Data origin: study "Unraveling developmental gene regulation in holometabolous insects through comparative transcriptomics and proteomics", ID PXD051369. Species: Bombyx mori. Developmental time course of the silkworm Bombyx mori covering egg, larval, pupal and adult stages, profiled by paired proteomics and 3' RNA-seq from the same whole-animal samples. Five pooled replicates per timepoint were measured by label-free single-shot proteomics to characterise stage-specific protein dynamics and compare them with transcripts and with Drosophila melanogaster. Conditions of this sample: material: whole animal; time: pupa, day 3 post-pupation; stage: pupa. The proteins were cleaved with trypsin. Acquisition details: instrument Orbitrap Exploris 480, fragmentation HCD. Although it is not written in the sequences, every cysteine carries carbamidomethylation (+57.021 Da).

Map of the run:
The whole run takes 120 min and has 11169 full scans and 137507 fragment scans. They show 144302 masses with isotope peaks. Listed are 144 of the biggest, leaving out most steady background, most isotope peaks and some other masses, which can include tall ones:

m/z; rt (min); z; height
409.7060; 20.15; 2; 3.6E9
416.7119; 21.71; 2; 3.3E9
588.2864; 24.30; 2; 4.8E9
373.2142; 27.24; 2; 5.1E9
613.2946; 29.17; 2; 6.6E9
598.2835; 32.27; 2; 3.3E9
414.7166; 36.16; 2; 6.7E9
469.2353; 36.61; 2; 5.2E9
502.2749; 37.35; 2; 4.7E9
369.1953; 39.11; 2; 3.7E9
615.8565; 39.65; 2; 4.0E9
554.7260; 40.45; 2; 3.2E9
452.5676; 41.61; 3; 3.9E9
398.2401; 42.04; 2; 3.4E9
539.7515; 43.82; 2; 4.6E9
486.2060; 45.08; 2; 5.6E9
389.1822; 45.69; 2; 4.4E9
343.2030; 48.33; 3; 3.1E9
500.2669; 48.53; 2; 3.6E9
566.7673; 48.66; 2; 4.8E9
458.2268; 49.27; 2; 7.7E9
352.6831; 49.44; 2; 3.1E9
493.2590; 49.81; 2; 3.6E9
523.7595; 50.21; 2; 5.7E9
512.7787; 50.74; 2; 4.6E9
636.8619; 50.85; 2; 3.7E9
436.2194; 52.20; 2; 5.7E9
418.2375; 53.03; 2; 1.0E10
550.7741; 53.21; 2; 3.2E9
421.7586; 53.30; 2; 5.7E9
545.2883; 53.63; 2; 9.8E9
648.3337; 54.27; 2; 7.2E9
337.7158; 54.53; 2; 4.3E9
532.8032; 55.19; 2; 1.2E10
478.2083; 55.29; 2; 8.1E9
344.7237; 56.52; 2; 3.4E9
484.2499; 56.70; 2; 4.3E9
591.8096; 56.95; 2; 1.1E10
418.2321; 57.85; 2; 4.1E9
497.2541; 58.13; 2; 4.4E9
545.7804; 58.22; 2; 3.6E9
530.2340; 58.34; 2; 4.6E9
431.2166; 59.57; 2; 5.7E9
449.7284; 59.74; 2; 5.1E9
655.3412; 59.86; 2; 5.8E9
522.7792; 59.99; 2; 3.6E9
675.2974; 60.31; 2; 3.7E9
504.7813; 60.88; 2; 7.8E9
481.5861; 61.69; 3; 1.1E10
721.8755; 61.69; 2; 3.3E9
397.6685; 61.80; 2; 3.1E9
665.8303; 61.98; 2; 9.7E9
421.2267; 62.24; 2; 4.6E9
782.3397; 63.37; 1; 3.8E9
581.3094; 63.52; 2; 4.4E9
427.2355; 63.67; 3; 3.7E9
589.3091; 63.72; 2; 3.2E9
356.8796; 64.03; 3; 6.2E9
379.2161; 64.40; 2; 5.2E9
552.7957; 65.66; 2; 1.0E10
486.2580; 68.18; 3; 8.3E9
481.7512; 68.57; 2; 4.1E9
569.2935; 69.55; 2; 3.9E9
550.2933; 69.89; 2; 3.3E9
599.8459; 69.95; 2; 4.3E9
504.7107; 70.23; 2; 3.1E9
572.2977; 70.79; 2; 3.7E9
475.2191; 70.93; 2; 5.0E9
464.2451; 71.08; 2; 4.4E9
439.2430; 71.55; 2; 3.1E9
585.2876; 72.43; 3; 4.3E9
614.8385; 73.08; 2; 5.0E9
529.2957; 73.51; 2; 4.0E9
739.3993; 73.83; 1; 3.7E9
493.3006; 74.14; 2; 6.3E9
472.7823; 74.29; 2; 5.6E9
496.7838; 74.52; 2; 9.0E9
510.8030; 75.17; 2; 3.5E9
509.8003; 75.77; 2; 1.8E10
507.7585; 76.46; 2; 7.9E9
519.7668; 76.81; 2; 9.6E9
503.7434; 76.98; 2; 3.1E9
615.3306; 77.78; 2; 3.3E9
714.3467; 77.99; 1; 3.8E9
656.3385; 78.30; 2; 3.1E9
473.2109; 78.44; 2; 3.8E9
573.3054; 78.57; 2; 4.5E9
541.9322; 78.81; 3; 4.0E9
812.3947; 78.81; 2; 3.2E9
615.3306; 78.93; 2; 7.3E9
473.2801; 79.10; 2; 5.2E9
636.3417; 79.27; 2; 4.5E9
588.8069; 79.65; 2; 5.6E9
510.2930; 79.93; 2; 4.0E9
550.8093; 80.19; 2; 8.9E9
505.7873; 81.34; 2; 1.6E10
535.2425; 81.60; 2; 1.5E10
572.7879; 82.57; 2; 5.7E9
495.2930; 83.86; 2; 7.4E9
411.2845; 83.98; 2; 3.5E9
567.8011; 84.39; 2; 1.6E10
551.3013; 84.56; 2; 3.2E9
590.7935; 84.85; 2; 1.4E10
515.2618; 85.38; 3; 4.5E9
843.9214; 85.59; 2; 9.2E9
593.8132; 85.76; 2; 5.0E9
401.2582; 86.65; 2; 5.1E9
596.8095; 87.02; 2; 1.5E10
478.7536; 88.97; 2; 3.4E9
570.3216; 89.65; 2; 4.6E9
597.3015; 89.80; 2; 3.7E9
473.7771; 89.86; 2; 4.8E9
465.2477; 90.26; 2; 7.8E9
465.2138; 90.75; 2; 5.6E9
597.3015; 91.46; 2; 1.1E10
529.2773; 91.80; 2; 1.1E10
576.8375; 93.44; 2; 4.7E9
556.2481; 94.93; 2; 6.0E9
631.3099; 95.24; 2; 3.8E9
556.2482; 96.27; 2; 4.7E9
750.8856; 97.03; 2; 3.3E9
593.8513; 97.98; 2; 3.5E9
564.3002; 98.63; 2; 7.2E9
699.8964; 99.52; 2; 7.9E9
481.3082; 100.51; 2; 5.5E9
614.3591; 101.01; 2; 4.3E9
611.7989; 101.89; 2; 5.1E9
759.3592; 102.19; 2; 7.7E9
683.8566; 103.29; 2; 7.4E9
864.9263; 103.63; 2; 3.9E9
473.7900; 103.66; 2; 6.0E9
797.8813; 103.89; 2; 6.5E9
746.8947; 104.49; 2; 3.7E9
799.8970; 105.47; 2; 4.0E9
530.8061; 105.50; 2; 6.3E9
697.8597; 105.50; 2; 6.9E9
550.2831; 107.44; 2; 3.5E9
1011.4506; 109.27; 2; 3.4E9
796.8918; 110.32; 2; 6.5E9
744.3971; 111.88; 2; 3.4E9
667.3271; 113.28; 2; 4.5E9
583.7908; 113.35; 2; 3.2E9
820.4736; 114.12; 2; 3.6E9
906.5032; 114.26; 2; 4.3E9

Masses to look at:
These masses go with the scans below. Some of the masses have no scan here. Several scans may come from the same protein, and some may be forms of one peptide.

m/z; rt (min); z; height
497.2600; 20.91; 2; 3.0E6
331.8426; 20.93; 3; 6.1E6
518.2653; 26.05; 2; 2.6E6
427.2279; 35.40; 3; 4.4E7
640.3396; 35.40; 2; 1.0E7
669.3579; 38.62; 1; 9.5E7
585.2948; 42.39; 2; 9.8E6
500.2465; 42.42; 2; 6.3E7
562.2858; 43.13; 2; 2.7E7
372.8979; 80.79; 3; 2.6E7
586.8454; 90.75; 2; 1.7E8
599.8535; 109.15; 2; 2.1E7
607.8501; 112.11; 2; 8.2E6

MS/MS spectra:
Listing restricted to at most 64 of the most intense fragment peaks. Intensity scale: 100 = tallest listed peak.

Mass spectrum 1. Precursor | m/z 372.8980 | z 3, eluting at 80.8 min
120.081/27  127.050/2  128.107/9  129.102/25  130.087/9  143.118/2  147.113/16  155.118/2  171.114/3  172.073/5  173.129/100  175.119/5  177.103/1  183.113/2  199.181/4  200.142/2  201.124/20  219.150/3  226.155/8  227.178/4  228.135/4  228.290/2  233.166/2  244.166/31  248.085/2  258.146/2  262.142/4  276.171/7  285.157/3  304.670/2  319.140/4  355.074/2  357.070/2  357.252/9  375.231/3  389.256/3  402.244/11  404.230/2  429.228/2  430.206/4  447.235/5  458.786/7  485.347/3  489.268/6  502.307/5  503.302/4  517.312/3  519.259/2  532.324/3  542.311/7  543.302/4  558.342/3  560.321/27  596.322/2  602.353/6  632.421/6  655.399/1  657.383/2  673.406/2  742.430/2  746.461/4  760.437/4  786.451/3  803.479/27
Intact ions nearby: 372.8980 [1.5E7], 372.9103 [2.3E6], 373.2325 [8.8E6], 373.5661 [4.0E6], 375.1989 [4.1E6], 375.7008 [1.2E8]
Sequence: ISLGNFKLPK
Estimated probability: 99%
Assigned peaks:
immonium F 120.081
y1-18 129.102
y1-17 130.087
int. LG-28 143.118
y1 147.113
int. LG 171.114
int. GN 172.073
a2 173.129
b2-18 183.113
b2 201.124
y2-18 226.155
y2 244.166
int. SLG 258.146
int. FK 276.171
int. LGN 285.157
int. GNF 319.140
y3 357.252
int. FKL 389.256
y7(2+) 402.244
int. GNFK 447.235
y8(2+) 458.786
y4 485.347
y9(2+) 502.307
int. NFKL 503.302
y5 632.421
b7-18 742.430
y6 746.461
b7 760.437
y7-17 786.451
y7 803.479

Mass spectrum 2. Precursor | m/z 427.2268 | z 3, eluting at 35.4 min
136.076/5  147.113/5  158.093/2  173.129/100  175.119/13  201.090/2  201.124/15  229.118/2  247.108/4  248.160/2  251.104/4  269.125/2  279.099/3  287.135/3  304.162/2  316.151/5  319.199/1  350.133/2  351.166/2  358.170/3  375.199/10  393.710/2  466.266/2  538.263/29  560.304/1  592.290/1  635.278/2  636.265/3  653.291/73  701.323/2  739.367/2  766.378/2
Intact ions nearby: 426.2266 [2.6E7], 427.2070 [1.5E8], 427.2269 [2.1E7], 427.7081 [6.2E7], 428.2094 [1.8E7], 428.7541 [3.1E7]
Sequence: RKEGDDIFATK
Estimated probability: 90%
Assigned peaks:
y1 147.113
y2 248.160
y3 319.199
b6(2+) 351.166
y4 466.266
b6 701.323

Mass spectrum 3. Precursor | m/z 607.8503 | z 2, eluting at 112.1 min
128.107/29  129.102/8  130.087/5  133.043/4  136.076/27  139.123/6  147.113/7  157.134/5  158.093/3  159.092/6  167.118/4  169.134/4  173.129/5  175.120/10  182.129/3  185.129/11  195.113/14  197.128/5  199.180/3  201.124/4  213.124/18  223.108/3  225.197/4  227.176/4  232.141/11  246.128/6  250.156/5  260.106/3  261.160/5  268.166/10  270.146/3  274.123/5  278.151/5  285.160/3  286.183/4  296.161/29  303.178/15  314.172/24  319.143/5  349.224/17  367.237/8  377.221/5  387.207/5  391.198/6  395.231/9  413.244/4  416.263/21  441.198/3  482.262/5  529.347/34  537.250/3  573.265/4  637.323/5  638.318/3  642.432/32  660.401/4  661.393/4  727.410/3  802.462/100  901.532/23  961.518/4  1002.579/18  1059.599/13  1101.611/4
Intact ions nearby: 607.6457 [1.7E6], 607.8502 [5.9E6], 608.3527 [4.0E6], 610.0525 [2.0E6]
Sequence: [+42.0106]-IGTVCILLAGR
Estimated probability: 85%
Could also be: another sequence or form (prob. 15%)
Assigned peaks:
a1 128.107
immonium C(cam) 133.043
y1-17 158.093
int. TV-28 173.129
y1 175.120
a2 185.129
b2-18 195.113
int. IL-28 199.180
int. TV 201.124
b2 213.124
int. IL 227.176
y2 232.141
int. CI-28 246.128
int. VC 260.106
int. CI 274.123
b3-18 296.161
y3 303.178
b3 314.172
int. CIL 387.207
b4-18 395.231
b4 413.244
y4 416.263
y5 529.347
y6 642.432
y7 802.462
y8 901.532
y9 1002.579
y10 1059.599

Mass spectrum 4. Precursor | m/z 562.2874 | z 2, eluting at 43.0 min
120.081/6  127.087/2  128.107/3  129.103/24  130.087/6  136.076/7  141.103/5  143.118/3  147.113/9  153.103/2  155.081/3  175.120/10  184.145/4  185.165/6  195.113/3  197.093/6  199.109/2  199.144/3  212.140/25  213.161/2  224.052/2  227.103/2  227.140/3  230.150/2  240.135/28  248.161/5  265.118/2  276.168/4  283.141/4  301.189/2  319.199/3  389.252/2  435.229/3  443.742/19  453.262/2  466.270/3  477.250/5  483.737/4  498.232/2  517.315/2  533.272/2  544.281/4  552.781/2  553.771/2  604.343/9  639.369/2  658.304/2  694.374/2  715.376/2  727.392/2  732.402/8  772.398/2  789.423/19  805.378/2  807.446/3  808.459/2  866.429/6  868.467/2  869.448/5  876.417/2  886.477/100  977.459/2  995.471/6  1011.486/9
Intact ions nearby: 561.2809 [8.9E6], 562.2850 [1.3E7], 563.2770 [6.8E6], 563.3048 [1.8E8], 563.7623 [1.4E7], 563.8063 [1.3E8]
Relative to scan 2, the neutral mass is about 156.10 Da lighter. The peaks in common include scan 2's y1, y2, y3 and y4.
Sequence: KEGDDIFATK
Estimated probability: 99%
Assigned peaks:
immonium F 120.081
y1-18 129.103
y1-17 130.087
y1 147.113
a2 230.150
b2-18 240.135
y2 248.161
y3-18 301.189
y3 319.199
y4 466.270
y9(2+) 498.232
p-17(2+) 553.771
b6 658.304
y6 694.374
b7 805.378
y8 866.429
b8 876.417
b9 977.459
y9 995.471

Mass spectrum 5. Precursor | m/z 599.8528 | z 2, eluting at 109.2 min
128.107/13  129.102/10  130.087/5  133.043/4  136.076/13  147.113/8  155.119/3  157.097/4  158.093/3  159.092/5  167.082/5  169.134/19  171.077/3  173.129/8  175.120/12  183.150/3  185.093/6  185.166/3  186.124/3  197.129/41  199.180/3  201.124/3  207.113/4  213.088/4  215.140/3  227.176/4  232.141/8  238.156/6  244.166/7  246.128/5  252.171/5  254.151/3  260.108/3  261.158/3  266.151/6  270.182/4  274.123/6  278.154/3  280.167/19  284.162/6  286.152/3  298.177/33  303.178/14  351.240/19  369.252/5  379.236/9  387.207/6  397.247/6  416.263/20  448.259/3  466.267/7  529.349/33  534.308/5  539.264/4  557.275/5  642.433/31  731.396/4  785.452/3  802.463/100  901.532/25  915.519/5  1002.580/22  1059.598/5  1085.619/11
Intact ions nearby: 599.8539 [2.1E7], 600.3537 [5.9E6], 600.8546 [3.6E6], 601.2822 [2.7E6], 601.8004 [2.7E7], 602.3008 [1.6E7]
Compared with scan 3, the neutral mass is about 15.99 Da lighter. Shared peaks include scan 3's y3, y4, y5, y6, y7, y8, y9 and y10. Shifted by that mass: that scan's b2 to 197.129, b3 to 298.177, b4 to 397.247.
Sequence: [+26.0157]-IGTVCILLAGR
Estimated probability: 85%
Could also be: another sequence or form (prob. 15%)
Assigned peaks:
immonium C(cam) 133.043
y1-17 158.093
a2 169.134
int. TV-28 173.129
y1 175.120
b2 197.129
int. IL-28 199.180
int. TV 201.124
int. IL 227.176
y2 232.141
int. CI-28 246.128
int. VC 260.108
a3 270.182
int. CI 274.123
b3-18 280.167
y3-17 286.152
b3 298.177
y3 303.178
a4 369.252
b4-18 379.236
int. CIL 387.207
b4 397.247
y4 416.263
y5 529.349
b5-18 539.264
b5 557.275
y6 642.433
y7 802.463
y8 901.532
y9 1002.580
y10 1059.598

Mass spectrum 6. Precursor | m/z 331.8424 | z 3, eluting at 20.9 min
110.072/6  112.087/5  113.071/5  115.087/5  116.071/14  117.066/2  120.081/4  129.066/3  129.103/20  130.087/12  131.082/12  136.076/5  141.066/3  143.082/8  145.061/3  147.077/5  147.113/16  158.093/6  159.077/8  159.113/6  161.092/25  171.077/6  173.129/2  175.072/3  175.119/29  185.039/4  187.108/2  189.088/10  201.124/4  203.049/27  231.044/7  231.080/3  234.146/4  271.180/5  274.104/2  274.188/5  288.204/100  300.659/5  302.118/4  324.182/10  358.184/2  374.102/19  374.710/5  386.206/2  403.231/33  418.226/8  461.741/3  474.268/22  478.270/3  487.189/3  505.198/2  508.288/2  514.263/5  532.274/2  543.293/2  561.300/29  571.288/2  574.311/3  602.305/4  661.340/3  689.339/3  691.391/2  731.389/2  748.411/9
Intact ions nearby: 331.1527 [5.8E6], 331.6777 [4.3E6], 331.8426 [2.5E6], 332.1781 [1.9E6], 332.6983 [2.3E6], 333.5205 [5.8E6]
Sequence: ASSGGRPFSK
Estimated probability: 99%
Assigned peaks:
immonium R-17 112.087
immonium F 120.081
y1-18 129.103
y1-17 130.087
a2 131.082
b2-18 141.066
y1 147.113
b2 159.077
y2 234.146
y7(2+) 374.710
y8(2+) 418.226
y9(2+) 461.741
y4 478.270
y6 691.391
y7-17 731.389
y7 748.411

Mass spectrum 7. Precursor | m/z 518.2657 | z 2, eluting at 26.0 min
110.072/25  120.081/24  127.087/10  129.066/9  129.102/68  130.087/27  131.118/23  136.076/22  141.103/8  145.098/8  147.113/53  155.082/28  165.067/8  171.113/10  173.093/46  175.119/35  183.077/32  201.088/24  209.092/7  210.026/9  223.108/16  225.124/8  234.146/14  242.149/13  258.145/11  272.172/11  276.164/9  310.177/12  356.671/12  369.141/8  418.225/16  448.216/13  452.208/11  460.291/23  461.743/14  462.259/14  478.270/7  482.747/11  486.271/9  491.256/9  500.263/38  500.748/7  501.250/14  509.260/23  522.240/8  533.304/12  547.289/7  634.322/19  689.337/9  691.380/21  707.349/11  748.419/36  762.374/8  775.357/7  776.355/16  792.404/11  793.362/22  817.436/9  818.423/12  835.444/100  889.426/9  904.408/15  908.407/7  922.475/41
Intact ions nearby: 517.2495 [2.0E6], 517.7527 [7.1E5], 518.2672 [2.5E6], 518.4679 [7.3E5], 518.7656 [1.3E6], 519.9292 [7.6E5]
Compared with scan 6, this peptide measures about 42.01 Da heavier. The peaks in common include scan 6's y1, y2, y4, y6, y7, y8(2+) and y9(2+). Moved by the same mass: scan 6's b2 to 201.088.
Sequence: [+42.0106]-ASSGGRPFSK
Estimated probability: 85%
Could also be: another sequence or form (prob. 15%)
Assigned peaks:
immonium F 120.081
y1-18 129.102
y1-17 130.087
y1 147.113
a2 173.093
b2-18 183.077
b2 201.088
y2 234.146
y8(2+) 418.225
y9(2+) 461.743
y4 478.270
p-18(2+) 509.260
y6 691.380
y7 748.419
y8-18 817.436
y8-17 818.423
y8 835.444
b9 889.426
y9 922.475

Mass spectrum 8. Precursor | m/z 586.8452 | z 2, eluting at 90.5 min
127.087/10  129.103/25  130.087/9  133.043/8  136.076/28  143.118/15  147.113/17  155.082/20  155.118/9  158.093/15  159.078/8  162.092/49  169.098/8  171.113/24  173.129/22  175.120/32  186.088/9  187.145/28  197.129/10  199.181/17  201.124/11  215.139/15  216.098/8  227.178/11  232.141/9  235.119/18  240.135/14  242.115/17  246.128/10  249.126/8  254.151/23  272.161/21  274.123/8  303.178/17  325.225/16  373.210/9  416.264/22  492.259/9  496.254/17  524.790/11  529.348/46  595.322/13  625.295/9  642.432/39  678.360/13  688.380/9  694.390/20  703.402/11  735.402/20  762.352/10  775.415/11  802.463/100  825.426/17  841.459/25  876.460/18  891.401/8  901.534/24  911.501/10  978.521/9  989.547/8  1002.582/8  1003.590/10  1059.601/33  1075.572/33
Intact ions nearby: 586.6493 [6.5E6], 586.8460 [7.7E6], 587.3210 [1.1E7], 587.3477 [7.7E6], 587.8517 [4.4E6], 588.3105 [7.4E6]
Compared with scan 5, the neutral mass is about 26.02 Da lighter. Shared peaks include that scan's y3, y4, y5, y6, y7, y8, y9 and y10. Moved by the same mass: that scan's b2 to 171.113, b3 to 272.161.
Sequence: IGTVCILLAGR
Estimated probability: 99%
Assigned peaks:
immonium C(cam) 133.043
a2 143.118
y1-17 158.093
b2 171.113
y1 175.120
y2 232.141
b3-18 254.151
b3 272.161
y3 303.178
y4 416.264
y5 529.348
y6 642.432
y7 802.463
y8 901.534
y9 1002.582
y10 1059.601

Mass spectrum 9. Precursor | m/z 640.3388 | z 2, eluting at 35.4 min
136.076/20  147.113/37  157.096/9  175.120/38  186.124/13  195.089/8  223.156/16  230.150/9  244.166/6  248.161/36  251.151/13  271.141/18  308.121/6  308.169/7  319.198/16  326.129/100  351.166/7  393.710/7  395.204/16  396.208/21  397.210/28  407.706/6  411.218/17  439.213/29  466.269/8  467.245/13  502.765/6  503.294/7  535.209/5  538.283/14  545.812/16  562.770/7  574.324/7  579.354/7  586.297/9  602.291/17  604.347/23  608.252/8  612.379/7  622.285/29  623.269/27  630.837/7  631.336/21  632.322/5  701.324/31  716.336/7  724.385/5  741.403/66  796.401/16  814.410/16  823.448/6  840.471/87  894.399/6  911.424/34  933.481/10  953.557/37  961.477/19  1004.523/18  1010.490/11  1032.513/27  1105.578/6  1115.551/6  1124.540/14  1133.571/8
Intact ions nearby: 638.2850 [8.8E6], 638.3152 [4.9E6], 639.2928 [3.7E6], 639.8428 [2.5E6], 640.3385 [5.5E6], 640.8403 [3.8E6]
The same neutral mass as scan 2, in a different charge state and at about the same time. Shared peaks include that scan's b6, b6(2+), y1, y2, y3 and y4.
Sequence: RKEGDDIFATK
Estimated probability: 99%
Assigned peaks:
y1 147.113
y2-18 230.150
y2 248.161
y3 319.198
b6(2+) 351.166
b7(2+) 407.706
y4 466.269
y5 579.354
b5 586.297
p-18(2+) 631.336
b6 701.324
b7-18 796.401
b7 814.410
a8 933.481
b8 961.477
a9 1004.523
b9 1032.513
b10-18 1115.551
b10 1133.571

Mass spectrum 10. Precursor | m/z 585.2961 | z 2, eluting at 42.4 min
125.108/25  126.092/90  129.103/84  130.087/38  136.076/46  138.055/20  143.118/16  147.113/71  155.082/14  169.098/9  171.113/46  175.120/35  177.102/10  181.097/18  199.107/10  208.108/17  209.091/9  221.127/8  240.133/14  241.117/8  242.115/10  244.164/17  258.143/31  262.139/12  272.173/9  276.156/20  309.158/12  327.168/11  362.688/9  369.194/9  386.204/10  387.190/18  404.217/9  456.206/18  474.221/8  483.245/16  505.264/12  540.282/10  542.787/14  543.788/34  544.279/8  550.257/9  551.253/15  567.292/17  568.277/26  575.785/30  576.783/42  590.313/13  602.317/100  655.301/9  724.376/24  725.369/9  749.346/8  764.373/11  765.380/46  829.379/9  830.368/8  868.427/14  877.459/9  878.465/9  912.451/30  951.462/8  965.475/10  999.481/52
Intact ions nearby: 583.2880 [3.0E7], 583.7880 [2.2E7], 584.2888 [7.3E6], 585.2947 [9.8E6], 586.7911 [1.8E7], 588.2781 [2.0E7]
Sequence: [+42.0106]-KSFYPTQEK
Estimated probability: 90%
Assigned peaks:
y1-18 129.103
y1-17 130.087
immonium Y 136.076
a1 143.118
y1 147.113
b1 171.113
int. PT-18 181.097
int. PT 199.107
b2-18 240.133
b2-17 241.117
b2 258.143
y2 276.156
int. PTQ-18 309.158
int. PTQ 327.168
y3-18 386.204
y3-17 387.190
y3 404.217
y4 505.264
a4 540.282
b4-17 551.253
b4 568.277
p-17(2+) 576.783
y5 602.317
b6-17 749.346
y6 765.380
y7 912.451
y8 999.481

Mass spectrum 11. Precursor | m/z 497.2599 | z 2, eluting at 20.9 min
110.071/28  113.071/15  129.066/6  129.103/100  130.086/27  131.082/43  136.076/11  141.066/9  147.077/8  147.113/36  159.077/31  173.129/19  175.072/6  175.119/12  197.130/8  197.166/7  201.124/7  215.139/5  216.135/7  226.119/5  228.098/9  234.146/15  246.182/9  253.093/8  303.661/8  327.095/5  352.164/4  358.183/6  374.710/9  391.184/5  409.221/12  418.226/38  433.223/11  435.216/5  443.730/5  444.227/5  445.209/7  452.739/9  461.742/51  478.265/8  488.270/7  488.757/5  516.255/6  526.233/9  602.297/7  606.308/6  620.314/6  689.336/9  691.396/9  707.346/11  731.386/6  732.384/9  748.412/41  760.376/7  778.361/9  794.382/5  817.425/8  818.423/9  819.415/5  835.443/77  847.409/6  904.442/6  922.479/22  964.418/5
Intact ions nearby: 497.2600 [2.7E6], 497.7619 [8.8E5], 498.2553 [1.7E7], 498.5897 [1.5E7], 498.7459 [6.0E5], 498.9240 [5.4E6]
The same neutral mass as scan 6, at another charge and at about the same time. Recurring here: scan 6's y1, y2, y4, y6, y7, y7(2+), y8(2+) and y9(2+).
Sequence: ASSGGRPFSK
Estimated probability: 99%
Assigned peaks:
y1-18 129.103
y1-17 130.086
a2 131.082
b2-18 141.066
int. SS-28 147.077
y1 147.113
b2 159.077
int. SS 175.072
y2-18 216.135
b3-18 228.098
y2 234.146
int. SGGR 358.183
y7(2+) 374.710
y8-18(2+) 409.221
y8(2+) 418.226
y9-18(2+) 452.739
y9(2+) 461.742
y4 478.265
b6 516.255
y6 691.396
y7-17 731.386
a8 732.384
y7 748.412
b8 760.376
y8-17 818.423
a9 819.415
y8 835.443
b9 847.409
y9 922.479

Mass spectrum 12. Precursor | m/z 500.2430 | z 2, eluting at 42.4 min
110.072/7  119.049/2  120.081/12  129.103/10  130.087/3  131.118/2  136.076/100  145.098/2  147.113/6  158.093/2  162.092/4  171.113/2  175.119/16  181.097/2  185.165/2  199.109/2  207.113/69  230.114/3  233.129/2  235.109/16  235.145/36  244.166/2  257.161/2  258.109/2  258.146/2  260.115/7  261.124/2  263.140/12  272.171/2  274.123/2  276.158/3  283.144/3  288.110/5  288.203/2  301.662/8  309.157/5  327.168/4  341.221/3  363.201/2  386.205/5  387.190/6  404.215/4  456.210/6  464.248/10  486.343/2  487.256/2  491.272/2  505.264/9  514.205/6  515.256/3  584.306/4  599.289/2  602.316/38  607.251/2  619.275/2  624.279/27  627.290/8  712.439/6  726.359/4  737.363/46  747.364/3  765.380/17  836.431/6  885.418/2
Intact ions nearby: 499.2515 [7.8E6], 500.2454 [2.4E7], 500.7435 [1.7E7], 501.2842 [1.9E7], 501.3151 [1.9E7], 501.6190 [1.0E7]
Against scan 10, this peptide measures about 170.11 Da lighter. The peaks in common include scan 10's y1, y2, y3, y4, y5 and y6.
Sequence: SFYPTQEK
Estimated probability: 98%
Assigned peaks:
immonium F 120.081
y1-18 129.103
y1-17 130.087
immonium Y 136.076
y1 147.113
int. PT-28 171.113
int. PT-18 181.097
int. PT 199.109
a2 207.113
int. TQ 230.114
int. YP-28 233.129
b2 235.109
int. QE 258.109
y2-18 258.146
int. YP 261.124
y2 276.158
y5(2+) 301.662
int. PTQ-18 309.157
int. PTQ 327.168
y3-18 386.205
y3-17 387.190
y3 404.215
int. PTQE 456.210
y4-18 487.256
y4 505.264
y5-18 584.306
y5 602.316
y6-18 747.364
y6 765.380

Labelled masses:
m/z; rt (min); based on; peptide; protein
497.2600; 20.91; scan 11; ASSGGRPFSK; Large ribosomal subunit protein eL6 (A0A8R2C754)
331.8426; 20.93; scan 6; ASSGGRPFSK; Large ribosomal subunit protein eL6 (A0A8R2C754)
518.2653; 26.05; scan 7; [+42.0106]-ASSGGRPFSK; Large ribosomal subunit protein eL6 (A0A8R2C754)
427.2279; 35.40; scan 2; RKEGDDIFATK; Large ribosomal subunit protein eL6 (A0A8R2C754)
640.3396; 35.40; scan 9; RKEGDDIFATK; Large ribosomal subunit protein eL6 (A0A8R2C754)
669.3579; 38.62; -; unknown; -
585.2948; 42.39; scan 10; [+42.0106]-KSFYPTQEK; Large ribosomal subunit protein eL6 (A0A8R2C754)
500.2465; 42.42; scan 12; SFYPTQEK; Large ribosomal subunit protein eL6 (A0A8R2C754)
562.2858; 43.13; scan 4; KEGDDIFATK; Large ribosomal subunit protein eL6 (A0A8R2C754)
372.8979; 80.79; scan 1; ISLGNFKLPK; Large ribosomal subunit protein eL6 (A0A8R2C754)
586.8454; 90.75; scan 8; IGTVCILLAGR; Large ribosomal subunit protein eL6 (A0A8R2C754)
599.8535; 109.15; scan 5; [+26.0157]-IGTVCILLAGR; Large ribosomal subunit protein eL6 (A0A8R2C754)
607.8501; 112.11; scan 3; [+42.0106]-IGTVCILLAGR; Large ribosomal subunit protein eL6 (A0A8R2C754)

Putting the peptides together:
- Scans 1, 2, 3, 4, 5, 6, 7, 8, 9, 10, 11 and 12: 7 peptides of Large ribosomal subunit protein eL6 (A0A8R2C754). These scans cover residues 93-101, 104-113, 124-134, 179-188 and 208-218 of its 273 residues.